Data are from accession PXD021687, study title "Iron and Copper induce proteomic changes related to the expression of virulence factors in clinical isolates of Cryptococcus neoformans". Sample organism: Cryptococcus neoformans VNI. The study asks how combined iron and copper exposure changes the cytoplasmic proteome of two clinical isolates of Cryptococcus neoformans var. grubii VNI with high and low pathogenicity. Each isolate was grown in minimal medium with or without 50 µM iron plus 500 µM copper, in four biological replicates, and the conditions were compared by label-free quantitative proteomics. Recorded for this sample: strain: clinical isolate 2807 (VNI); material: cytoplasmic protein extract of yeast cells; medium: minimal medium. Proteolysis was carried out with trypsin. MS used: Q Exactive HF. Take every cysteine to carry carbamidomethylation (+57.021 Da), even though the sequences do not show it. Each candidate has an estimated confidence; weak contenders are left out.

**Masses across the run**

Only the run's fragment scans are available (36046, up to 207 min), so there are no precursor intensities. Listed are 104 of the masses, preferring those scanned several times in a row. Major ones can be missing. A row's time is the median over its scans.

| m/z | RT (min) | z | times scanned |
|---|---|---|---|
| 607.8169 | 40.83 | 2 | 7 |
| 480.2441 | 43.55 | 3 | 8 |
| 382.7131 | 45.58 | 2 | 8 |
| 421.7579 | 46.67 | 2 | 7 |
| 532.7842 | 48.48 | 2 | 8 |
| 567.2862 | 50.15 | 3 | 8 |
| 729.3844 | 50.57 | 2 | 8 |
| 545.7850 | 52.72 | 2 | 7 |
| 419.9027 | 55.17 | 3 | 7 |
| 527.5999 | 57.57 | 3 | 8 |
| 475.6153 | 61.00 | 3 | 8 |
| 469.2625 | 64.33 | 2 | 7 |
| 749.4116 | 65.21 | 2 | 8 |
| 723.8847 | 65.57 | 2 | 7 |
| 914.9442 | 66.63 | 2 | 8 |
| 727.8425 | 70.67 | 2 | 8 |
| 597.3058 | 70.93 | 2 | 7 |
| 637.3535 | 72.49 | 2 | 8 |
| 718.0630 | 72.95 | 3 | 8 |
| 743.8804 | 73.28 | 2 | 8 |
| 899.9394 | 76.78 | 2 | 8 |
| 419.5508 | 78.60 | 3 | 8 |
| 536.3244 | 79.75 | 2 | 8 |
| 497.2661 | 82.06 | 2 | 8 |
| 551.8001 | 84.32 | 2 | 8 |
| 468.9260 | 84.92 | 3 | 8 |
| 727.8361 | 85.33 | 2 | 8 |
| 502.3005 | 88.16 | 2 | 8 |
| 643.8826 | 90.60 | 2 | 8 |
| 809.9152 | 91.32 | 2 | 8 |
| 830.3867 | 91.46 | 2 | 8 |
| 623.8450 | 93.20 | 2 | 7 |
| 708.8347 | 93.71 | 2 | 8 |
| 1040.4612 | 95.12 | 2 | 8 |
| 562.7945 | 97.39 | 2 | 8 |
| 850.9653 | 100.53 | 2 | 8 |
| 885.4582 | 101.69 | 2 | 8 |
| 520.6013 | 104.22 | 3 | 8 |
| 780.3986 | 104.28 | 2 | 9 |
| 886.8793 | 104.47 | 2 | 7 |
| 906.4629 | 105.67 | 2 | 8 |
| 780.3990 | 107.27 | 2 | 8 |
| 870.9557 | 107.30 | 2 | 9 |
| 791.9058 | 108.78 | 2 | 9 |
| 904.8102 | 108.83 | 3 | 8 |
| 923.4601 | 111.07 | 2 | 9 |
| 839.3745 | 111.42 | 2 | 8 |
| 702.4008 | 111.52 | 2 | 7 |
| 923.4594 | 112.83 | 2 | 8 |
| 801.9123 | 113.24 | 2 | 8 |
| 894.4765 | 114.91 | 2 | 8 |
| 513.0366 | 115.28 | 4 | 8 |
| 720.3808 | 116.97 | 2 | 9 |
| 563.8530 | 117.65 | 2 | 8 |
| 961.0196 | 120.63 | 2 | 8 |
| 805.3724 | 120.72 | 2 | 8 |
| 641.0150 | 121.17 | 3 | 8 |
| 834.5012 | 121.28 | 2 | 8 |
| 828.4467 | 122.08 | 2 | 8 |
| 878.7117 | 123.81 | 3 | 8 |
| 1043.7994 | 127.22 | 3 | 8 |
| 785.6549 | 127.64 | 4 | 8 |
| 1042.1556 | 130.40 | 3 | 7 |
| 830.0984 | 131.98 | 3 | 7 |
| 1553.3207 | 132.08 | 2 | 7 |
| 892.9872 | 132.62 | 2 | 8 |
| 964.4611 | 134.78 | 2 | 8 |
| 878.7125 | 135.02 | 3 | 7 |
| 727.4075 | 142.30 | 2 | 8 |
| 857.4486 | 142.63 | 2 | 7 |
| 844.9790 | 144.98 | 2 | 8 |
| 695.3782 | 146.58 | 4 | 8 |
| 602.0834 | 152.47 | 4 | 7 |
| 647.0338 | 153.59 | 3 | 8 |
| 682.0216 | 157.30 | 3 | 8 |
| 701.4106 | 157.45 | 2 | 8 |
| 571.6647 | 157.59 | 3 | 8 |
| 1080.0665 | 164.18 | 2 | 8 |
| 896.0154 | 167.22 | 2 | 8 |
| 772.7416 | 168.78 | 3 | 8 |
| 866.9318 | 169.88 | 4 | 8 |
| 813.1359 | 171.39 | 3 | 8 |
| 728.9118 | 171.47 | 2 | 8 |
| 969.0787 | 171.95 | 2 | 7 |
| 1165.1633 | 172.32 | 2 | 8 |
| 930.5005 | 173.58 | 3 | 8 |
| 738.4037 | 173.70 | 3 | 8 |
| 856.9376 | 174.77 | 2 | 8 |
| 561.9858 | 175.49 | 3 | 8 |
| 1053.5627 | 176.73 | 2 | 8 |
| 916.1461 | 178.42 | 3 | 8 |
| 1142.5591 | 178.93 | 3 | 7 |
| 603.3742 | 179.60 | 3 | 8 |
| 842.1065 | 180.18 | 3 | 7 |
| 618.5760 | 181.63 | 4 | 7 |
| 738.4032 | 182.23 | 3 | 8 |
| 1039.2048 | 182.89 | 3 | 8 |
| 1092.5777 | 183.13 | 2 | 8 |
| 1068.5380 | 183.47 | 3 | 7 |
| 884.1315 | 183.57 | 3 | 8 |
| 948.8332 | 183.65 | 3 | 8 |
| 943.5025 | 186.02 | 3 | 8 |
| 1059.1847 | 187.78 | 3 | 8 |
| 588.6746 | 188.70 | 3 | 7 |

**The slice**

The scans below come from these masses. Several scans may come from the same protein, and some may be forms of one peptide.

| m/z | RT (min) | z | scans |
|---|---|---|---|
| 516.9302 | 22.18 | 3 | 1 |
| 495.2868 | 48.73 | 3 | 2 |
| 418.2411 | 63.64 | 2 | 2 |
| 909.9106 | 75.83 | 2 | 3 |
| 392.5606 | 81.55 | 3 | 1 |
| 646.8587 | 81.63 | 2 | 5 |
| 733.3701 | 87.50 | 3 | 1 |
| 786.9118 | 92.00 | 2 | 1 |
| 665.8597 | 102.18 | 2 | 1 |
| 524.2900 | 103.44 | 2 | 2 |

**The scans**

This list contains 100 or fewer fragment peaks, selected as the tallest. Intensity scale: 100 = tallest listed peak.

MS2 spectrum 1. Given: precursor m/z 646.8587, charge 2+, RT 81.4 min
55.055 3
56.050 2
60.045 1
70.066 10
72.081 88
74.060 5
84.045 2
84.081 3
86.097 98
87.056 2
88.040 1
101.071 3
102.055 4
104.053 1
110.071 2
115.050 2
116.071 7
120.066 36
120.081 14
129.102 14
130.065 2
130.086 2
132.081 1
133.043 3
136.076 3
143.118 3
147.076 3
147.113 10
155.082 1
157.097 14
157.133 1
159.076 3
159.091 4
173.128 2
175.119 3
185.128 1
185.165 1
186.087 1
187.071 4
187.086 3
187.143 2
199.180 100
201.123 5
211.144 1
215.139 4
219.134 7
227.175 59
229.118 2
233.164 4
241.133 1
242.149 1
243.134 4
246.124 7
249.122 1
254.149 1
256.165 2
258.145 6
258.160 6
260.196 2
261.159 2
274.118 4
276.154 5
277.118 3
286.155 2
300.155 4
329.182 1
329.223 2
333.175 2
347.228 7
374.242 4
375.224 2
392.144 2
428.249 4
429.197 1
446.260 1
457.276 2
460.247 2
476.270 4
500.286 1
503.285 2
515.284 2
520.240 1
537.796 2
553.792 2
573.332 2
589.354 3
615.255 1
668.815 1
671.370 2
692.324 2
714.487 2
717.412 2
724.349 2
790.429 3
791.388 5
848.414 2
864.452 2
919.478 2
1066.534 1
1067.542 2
Top hit: no reliable match

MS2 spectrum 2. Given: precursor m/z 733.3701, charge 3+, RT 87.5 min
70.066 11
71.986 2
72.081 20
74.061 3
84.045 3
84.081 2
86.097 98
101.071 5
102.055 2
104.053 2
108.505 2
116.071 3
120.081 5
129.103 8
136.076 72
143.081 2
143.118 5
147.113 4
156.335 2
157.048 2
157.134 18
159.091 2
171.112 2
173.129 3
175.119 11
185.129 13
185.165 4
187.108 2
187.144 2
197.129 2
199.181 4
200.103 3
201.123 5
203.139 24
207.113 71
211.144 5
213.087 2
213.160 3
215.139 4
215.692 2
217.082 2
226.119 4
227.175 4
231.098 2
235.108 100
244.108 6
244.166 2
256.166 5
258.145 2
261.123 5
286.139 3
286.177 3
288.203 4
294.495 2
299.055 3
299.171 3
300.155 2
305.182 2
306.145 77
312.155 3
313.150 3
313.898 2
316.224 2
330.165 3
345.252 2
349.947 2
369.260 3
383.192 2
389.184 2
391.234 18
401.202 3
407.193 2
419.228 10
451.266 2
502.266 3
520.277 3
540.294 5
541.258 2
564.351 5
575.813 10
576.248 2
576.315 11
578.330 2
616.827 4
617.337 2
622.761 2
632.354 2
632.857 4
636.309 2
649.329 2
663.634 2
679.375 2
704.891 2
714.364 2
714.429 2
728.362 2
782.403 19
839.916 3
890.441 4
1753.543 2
Top hit: YAALTDPSQLDSEKDLYIR
Estimated confidence: 0.99
From: Hsp90-like protein (CNAG_06150, J9VVA4)
Ion assignments:
70.07: imm. P
74.06: imm. T
84.05: imm. E-H2O
84.08: imm. K-NH3
86.10: imm. L/I
101.07: imm. Q
102.06: imm. E
136.08: imm. Y
143.08: internal-AA
157.13: internal-AL-CO
175.12: y_1
185.13: internal-AL
187.14: internal-LT-CO
197.13: internal-LT-H2O
207.11: a_2
213.09: internal-DP
215.14: internal-LT
217.08: internal-TD
235.11: b_2
256.17: internal-AAL
258.15: internal-EK
286.18: internal-ALT
288.20: y_2
306.15: b_3
312.16: internal-LTD-H2O
313.15: internal-PSQ
330.17: internal-LTD
391.23: a_4
401.20: internal-ALTD
419.23: b_4
451.27: y_3
502.27: b_5-H2O
520.28: b_5
541.26: internal-PSQLD
564.35: y_4
679.38: y_5
782.40: y_13++
839.92: y_14++
890.44: y_15++

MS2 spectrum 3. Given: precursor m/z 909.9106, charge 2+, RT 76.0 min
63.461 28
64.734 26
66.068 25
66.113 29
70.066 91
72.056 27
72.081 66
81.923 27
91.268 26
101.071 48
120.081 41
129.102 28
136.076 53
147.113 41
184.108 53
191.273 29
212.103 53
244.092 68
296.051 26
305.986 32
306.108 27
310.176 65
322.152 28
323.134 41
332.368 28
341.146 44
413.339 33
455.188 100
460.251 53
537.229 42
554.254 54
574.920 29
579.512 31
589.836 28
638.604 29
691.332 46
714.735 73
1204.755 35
Top hit: NPQDVTQEEYASFYK
Estimated confidence: 0.90
From: Hsp90-like protein (CNAG_06150, J9VVA4)
Ion assignments:
70.07: imm. P
72.08: imm. V
101.07: imm. Q
120.08: imm. F
129.10: y_1-H2O
136.08: imm. Y
147.11: y_1
184.11: a_2
212.10: b_2
244.09: internal-QD
310.18: y_2
322.15: b_3-H2O
323.13: b_3-NH3
341.15: internal-PQD
455.19: b_4
537.23: b_5-NH3
554.25: b_5

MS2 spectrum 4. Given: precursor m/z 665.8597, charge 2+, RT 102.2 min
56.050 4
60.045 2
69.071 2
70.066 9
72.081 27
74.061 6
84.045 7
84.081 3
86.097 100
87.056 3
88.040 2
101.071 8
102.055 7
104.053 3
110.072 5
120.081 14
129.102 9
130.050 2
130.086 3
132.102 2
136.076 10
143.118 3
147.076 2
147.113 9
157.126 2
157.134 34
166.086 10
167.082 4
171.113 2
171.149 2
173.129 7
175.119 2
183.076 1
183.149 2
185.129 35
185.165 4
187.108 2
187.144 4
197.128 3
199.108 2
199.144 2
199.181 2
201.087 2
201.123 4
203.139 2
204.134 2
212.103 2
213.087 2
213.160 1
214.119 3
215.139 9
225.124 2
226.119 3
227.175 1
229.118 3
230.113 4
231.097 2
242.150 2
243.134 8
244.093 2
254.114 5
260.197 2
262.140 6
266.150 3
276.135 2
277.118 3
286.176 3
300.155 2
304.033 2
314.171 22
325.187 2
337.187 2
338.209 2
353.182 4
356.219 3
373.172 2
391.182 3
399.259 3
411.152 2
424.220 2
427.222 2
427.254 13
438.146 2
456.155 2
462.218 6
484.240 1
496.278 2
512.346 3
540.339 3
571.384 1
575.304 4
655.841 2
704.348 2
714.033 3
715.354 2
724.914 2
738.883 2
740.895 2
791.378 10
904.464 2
Top hit: ALELLSEIAEDK
Estimated confidence: 0.99
From: Hsp90-like protein (CNAG_06150, J9VVA4)
Ion assignments:
60.05: imm. S
84.05: imm. E-H2O
84.08: imm. K-NH3
86.10: imm. L/I
88.04: imm. D
102.06: imm. E
129.10: y_1-H2O
130.09: y_1-NH3
147.11: y_1
157.13: a_2
173.13: internal-LS-CO
183.08: internal-AE-H2O
185.13: b_2
199.18: internal-LL-CO
201.09: internal-AE
201.12: internal-LS
215.14: internal-LE-CO
225.12: internal-LE-H2O
227.18: internal-LL
243.13: internal-LE
262.14: y_2
286.18: a_3
314.17: b_3
338.21: internal-LEL-H2O
356.22: internal-LEL
373.17: y_3-H2O
391.18: y_3
399.26: a_4
427.25: b_4
462.22: y_4
512.35: a_5
540.34: b_5
575.30: y_5
704.35: y_6
791.38: y_7
904.46: y_8

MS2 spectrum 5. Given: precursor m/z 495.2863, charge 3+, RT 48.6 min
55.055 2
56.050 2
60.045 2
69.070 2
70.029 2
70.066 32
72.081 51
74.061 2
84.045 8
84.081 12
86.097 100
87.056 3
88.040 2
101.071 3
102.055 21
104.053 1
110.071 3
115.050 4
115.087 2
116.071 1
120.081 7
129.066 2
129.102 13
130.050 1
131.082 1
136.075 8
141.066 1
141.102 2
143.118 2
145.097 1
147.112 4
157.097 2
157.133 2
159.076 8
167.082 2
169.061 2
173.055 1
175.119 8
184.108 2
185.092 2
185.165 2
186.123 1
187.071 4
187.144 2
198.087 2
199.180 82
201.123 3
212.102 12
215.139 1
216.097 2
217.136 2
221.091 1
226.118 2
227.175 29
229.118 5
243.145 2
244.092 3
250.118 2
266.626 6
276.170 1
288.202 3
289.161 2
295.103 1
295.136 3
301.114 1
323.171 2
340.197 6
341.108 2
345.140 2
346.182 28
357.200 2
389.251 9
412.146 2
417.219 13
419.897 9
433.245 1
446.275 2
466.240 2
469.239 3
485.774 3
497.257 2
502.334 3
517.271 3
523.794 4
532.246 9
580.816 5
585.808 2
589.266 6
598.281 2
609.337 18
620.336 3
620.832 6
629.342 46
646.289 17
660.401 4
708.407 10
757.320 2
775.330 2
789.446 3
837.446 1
Top hit: IIPNKEEGTLTIR
Estimated confidence: 0.99
From: Hsp90-like protein (CNAG_06150, J9VVA4)
Ion assignments:
70.07: imm. P
74.06: imm. T
84.05: imm. E-H2O
84.08: imm. K-NH3
86.10: imm. L/I
87.06: imm. N
102.06: imm. E
131.08: internal-GT-CO
141.07: internal-GT-H2O
159.08: internal-GT
169.06: internal-EG-H2O
175.12: y_1
184.11: internal-PN-CO
186.12: y_3-H2O++
187.07: internal-EG
187.14: internal-TL-CO
199.18: a_2
212.10: internal-PN
215.14: internal-TL
227.18: b_2
243.15: internal-NK
288.20: y_2
340.20: internal-PNK
389.25: y_3
419.90: y_11+++
469.24: internal-PNKE
502.33: y_4
523.79: y_9++
580.82: y_10++
598.28: internal-PNKEE
620.34: y_11-H2O++
620.83: y_11-NH3++
629.34: y_11++
660.40: y_6
789.45: y_7
Likely interfering peptide: KFIGYVEGGDAGNR [z=3] - b_2 276.17, y_2 289.16, y_3 346.18, y_4 417.22, b_4 446.28, y_5 532.25, y_6 589.27, b_5 609.34, y_7 646.29, b_6 708.41, y_8 775.33, b_7 837.45

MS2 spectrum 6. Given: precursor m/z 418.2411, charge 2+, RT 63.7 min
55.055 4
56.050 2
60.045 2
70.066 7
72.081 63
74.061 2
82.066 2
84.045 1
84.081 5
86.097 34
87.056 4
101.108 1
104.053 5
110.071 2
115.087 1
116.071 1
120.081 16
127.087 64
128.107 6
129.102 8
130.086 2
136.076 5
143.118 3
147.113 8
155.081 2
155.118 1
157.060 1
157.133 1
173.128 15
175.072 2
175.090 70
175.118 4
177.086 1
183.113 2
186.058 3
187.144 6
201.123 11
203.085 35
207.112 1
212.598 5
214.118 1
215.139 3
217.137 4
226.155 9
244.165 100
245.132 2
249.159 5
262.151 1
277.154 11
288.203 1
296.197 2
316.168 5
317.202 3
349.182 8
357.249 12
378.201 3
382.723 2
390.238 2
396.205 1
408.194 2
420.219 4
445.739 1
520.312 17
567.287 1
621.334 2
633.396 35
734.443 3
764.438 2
Top hit: AMLYIPK
Estimated confidence: 0.99
From: Hsp90-like protein (CNAG_06150, J9VVA4)
Ion assignments:
70.07: imm. P
84.08: imm. K-NH3
86.10: imm. L/I
101.11: imm. K
104.05: imm. M
129.10: y_1-H2O
130.09: y_1-NH3
136.08: imm. Y
147.11: y_1
175.09: a_2
203.09: b_2
217.14: internal-ML-CO
226.16: y_2-H2O
244.17: y_2
245.13: internal-ML
249.16: internal-LY-CO
277.15: internal-LY
316.17: b_3
317.20: y_5++
357.25: y_3
382.72: y_6++
390.24: internal-LYI
408.19: internal-MLY
520.31: y_4
633.40: y_5
764.44: y_6

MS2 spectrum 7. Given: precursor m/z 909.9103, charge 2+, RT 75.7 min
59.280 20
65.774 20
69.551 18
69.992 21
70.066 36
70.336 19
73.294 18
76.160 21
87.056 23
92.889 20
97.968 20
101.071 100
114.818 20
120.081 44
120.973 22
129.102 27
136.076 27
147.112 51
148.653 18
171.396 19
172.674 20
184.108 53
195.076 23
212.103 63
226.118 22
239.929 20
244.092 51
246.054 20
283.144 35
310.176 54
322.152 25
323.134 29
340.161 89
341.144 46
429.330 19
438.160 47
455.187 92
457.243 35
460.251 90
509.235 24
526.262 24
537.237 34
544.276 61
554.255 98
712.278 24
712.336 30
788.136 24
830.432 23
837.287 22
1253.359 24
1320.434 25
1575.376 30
Same precursor as scan 3 and at about the same time. The peaks in common include that scan's b_2, b_4, b_5, y_1 and y_2.
Top hit: NPQDVTQEEYASFYK
Estimated confidence: 0.99
From: Hsp90-like protein (CNAG_06150, J9VVA4)
Ion assignments:
70.07: imm. P
87.06: a_1
101.07: imm. Q
120.08: imm. F
129.10: y_1-H2O
136.08: imm. Y
147.11: y_1
184.11: a_2
195.08: b_2-NH3
212.10: b_2
226.12: internal-PQ
244.09: internal-QD
310.18: y_2
322.15: b_3-H2O
323.13: b_3-NH3
340.16: b_3
341.14: internal-PQD
438.16: b_4-NH3
455.19: b_4
457.24: y_3
526.26: y_4-H2O
544.28: y_4
554.26: b_5

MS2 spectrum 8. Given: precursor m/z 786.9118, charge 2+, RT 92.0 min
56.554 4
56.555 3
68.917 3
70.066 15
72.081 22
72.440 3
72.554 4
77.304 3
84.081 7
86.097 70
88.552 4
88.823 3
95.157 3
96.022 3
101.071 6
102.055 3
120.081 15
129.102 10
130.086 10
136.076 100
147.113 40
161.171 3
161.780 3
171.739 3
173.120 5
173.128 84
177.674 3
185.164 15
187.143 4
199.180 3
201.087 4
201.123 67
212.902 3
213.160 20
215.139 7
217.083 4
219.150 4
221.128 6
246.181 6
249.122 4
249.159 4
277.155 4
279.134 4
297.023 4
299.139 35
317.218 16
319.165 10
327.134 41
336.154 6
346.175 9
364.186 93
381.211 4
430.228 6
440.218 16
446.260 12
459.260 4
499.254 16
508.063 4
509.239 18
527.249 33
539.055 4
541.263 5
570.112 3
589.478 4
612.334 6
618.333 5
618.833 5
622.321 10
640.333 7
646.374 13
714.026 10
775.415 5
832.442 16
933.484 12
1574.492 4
Top hit: SIYYLTGESLEAVK
Estimated confidence: 0.99
From: Hsp90-like protein (CNAG_06150, J9VVA4)
Ion assignments:
72.08: imm. V
84.08: imm. K-NH3
86.10: imm. L/I
102.06: imm. E
129.10: y_1-H2O
130.09: y_1-NH3
136.08: imm. Y
147.11: y_1
173.13: a_2
187.14: internal-LT-CO
201.09: internal-EA
201.12: b_2
215.14: internal-LT
217.08: internal-ES
246.18: y_2
249.16: internal-IY-CO
277.16: internal-IY
299.14: internal-YY-CO
317.22: y_3
327.13: internal-YY
346.18: b_3-H2O
364.19: b_3
440.22: internal-IYY
446.26: y_4
499.25: a_4
509.24: b_4-H2O
527.25: b_4
541.26: internal-YYLT
612.33: a_5
622.32: b_5-H2O
640.33: b_5
646.37: y_6
775.42: y_7
832.44: y_8
933.48: y_9

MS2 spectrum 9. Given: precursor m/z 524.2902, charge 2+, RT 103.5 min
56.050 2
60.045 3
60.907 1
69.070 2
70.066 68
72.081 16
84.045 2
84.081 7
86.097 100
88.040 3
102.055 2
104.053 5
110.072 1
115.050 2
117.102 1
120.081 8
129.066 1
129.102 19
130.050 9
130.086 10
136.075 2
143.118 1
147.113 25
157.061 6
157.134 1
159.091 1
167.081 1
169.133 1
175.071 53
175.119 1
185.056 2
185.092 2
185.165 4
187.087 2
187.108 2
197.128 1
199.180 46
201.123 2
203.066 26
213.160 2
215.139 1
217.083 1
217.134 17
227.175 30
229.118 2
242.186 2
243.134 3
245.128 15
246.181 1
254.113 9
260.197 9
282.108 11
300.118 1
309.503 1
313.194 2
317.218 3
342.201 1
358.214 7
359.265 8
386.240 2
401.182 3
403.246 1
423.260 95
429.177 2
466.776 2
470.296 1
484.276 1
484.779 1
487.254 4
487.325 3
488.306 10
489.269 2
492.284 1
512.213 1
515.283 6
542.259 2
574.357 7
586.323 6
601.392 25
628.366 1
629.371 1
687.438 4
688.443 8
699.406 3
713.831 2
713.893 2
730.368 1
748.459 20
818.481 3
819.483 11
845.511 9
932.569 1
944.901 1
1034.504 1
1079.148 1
Top hit: DSPFLEVLK
Estimated confidence: 0.99
From: Hsp90-like protein (CNAG_06150, J9VVA4)
Ion assignments:
60.05: imm. S
70.07: imm. P
72.08: imm. V
84.05: imm. E-H2O
84.08: imm. K-NH3
86.10: imm. L/I
88.04: a_1
102.06: imm. E
120.08: imm. F
129.10: y_1-H2O
130.09: y_1-NH3
147.11: y_1
167.08: internal-SP-H2O
175.07: a_2
185.06: b_2-H2O
185.09: internal-SP
185.17: internal-VL-CO
201.12: internal-EV-CO
203.07: b_2
213.16: internal-VL
215.14: internal-LE-CO
217.13: internal-PF-CO
229.12: internal-EV
242.19: y_2-H2O
243.13: internal-LE
245.13: internal-PF
260.20: y_2
282.11: b_3-H2O
300.12: b_3
342.20: internal-LEV
359.27: y_3
423.26: y_7++
429.18: b_4-H2O
466.78: y_8++
470.30: y_4-H2O
487.25: internal-PFLE
488.31: y_4
489.27: internal-FLEV
515.28: p-H2O++
542.26: b_5-H2O
586.32: internal-PFLEV
601.39: y_5
699.41: internal-PFLEVL
748.46: y_6
845.51: y_7
Likely interfering peptide: ILMLSGIGIK [z=2] - b_2 227.18, y_3 317.22, b_3 358.21, y_5 487.33, y_6 574.36, y_7 687.44, y_8 818.48

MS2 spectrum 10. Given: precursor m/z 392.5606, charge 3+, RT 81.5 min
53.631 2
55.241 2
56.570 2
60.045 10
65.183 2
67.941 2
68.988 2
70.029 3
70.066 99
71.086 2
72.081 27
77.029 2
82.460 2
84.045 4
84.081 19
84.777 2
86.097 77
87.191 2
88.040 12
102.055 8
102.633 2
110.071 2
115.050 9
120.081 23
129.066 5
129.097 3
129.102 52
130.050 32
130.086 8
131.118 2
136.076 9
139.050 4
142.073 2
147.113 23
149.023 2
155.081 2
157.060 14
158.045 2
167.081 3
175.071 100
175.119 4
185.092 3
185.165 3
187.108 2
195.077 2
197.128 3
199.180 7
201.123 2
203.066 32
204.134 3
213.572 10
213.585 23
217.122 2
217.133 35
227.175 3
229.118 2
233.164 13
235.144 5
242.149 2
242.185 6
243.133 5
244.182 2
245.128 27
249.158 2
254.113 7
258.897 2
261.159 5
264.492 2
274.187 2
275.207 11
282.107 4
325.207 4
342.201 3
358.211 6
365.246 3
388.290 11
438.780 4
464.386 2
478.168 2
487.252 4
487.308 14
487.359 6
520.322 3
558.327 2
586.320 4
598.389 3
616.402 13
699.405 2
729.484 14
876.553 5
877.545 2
Compared with scan 9, this peptide measures about 128.09 Da heavier. Shared peaks include that scan's b_2 and y_1. Moved by the same mass: scan 9's y_2 to 388.29 (y_3 here), y_3 to 487.36 (y_4 here), y_4 to 616.40 (y_5 here), y_5 to 729.48 (y_6 here), y_6 to 876.55 (y_7 here).
Top hit: DSPFLEVLKK
Estimated confidence: 0.99
From: Hsp90-like protein (CNAG_06150, J9VVA4)
Ion assignments:
60.05: imm. S
70.07: imm. P
72.08: imm. V
84.05: imm. E-H2O
84.08: imm. K-NH3
86.10: imm. L/I
88.04: a_1
102.06: imm. E
120.08: imm. F
129.10: y_1-H2O
130.09: y_1-NH3
147.11: y_1
167.08: internal-SP-H2O
175.07: a_2
185.09: internal-SP
201.12: internal-EV-CO
203.07: b_2
217.13: internal-PF-CO
229.12: internal-EV
233.16: internal-FL-CO
242.19: internal-LK
243.13: internal-LE
244.18: y_4++
245.13: internal-PF
261.16: internal-FL
275.21: y_2
282.11: b_3-H2O
325.21: y_8+++
342.20: internal-LEV
358.21: internal-PFL
365.25: y_6++
388.29: y_3
438.78: y_7++
487.25: internal-PFLE
487.31: y_8++
487.36: y_4
586.32: internal-PFLEV
598.39: y_5-H2O
616.40: y_5
699.41: internal-PFLEVL
729.48: y_6
876.55: y_7

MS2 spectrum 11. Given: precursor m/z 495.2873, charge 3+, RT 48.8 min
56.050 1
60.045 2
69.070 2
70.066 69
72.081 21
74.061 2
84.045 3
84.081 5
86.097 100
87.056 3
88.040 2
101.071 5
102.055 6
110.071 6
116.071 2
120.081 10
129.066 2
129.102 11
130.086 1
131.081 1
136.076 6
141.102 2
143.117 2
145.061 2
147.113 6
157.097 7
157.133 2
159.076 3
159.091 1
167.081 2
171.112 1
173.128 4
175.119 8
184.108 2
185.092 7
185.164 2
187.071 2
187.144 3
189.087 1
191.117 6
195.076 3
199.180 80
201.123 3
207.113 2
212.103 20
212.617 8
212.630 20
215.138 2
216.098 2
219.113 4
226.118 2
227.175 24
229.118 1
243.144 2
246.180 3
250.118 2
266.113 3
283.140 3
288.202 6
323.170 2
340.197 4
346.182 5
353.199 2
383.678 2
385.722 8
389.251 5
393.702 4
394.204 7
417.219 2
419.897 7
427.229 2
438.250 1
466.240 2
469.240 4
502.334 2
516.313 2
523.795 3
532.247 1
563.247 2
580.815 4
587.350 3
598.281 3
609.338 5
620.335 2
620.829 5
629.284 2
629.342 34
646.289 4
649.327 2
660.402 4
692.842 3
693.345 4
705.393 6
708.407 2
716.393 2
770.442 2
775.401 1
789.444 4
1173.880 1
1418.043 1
The same precursor as scan 5 and at about the same time. Recurring here: scan 5's y_3, y_4, y_6, y_7, y_9++, y_10++, y_11++ and y_11+++.
Top hit: IIPNKEEGTLTIR
Estimated confidence: 0.99
From: Hsp90-like protein (CNAG_06150, J9VVA4)
Ion assignments:
70.07: imm. P
74.06: imm. T
84.05: imm. E-H2O
84.08: imm. K-NH3
86.10: imm. L/I
87.06: imm. N
102.06: imm. E
131.08: internal-GT-CO
159.08: internal-GT
175.12: y_1
184.11: internal-PN-CO
187.07: internal-EG
187.14: internal-TL-CO
199.18: a_2
212.10: internal-PN
215.14: internal-TL
227.18: b_2
243.14: internal-NK
288.20: y_2
340.20: internal-PNK
389.25: y_3
419.90: y_11+++
469.24: internal-PNKE
502.33: y_4
523.80: y_9++
580.82: y_10++
598.28: internal-PNKEE
620.34: y_11-H2O++
620.83: y_11-NH3++
629.34: y_11++
660.40: y_6
789.44: y_7
Likely interfering peptide: KFIGYVEGGDAGNR [z=3] - y_3 346.18, y_4 417.22, y_5 532.25, b_5 609.34, y_7 646.29, b_6 708.41

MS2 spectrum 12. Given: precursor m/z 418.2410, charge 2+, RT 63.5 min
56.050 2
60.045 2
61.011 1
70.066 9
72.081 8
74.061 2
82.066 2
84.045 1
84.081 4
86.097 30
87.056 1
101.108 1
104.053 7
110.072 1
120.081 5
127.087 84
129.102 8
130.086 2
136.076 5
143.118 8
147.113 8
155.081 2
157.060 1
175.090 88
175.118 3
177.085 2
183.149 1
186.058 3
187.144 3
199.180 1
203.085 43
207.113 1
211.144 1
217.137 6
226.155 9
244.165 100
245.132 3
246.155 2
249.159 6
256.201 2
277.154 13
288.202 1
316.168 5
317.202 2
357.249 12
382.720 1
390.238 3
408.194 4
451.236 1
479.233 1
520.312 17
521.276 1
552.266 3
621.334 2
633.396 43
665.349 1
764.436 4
Same precursor as scan 6 and at about the same time. Shared peaks include that scan's y_1, y_2, y_3, y_4, y_5, y_5++, y_6 and y_6++.
Top hit: AMLYIPK
Estimated confidence: 0.99
From: Hsp90-like protein (CNAG_06150, J9VVA4)
Ion assignments:
70.07: imm. P
84.08: imm. K-NH3
86.10: imm. L/I
101.11: imm. K
104.05: imm. M
129.10: y_1-H2O
130.09: y_1-NH3
136.08: imm. Y
147.11: y_1
175.09: a_2
183.15: internal-IP-CO
203.09: b_2
211.14: internal-IP
217.14: internal-ML-CO
226.16: y_2-H2O
244.17: y_2
245.13: internal-ML
249.16: internal-LY-CO
277.15: internal-LY
316.17: b_3
317.20: y_5++
357.25: y_3
382.72: y_6++
390.24: internal-LYI
408.19: internal-MLY
451.24: a_4
479.23: b_4
520.31: y_4
521.28: internal-MLYI
633.40: y_5
764.44: y_6

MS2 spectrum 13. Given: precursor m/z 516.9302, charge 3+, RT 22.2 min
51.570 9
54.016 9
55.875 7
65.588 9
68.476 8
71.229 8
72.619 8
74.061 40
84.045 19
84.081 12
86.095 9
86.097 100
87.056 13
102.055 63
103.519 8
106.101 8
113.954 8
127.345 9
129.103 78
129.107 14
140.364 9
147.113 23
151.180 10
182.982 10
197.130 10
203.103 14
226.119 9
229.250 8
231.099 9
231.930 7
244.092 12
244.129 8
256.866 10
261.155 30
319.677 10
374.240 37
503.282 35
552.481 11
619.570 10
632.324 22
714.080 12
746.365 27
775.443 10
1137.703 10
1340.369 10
Top hit: IKETTTENEELNK
Estimated confidence: 0.98
From: Hsp90-like protein (CNAG_06150, J9VVA4)
Ion assignments:
74.06: y_1++
84.05: imm. E-H2O
84.08: imm. K-NH3
86.10: imm. L/I
87.06: imm. N
102.06: imm. E
129.10: y_1-H2O
147.11: y_1
203.10: internal-TT
231.10: internal-ET
244.09: internal-EN
244.13: y_2-NH3
261.16: y_2
374.24: y_3
503.28: y_4
632.32: y_5
746.37: y_6

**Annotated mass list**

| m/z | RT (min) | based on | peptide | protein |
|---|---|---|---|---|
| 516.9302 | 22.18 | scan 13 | IKETTTENEELNK | Hsp90-like protein (J9VVA4) |
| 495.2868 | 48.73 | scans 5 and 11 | IIPNKEEGTLTIR | Hsp90-like protein (J9VVA4) |
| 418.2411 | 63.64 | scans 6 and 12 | AMLYIPK | Hsp90-like protein (J9VVA4) |
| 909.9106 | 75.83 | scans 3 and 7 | NPQDVTQEEYASFYK | Hsp90-like protein (J9VVA4) |
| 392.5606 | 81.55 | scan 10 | DSPFLEVLKK | Hsp90-like protein (J9VVA4) |
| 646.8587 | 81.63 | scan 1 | not assigned | - |
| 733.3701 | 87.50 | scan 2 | YAALTDPSQLDSEKDLYIR | Hsp90-like protein (J9VVA4) |
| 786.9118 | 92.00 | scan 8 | SIYYLTGESLEAVK | Hsp90-like protein (J9VVA4) |
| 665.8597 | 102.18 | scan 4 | ALELLSEIAEDK | Hsp90-like protein (J9VVA4) |
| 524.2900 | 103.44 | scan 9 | DSPFLEVLK | Hsp90-like protein (J9VVA4) |

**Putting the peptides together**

- Scans 2, 3, 4, 5, 6, 7, 8, 9, 10, 11, 12 and 13: 9 peptides of Hsp90-like protein (CNAG_06150, J9VVA4). These scans cover residues 47-78, 249-261, 269-283, 308-314, 389-400 and 459-482 of its 699 residues.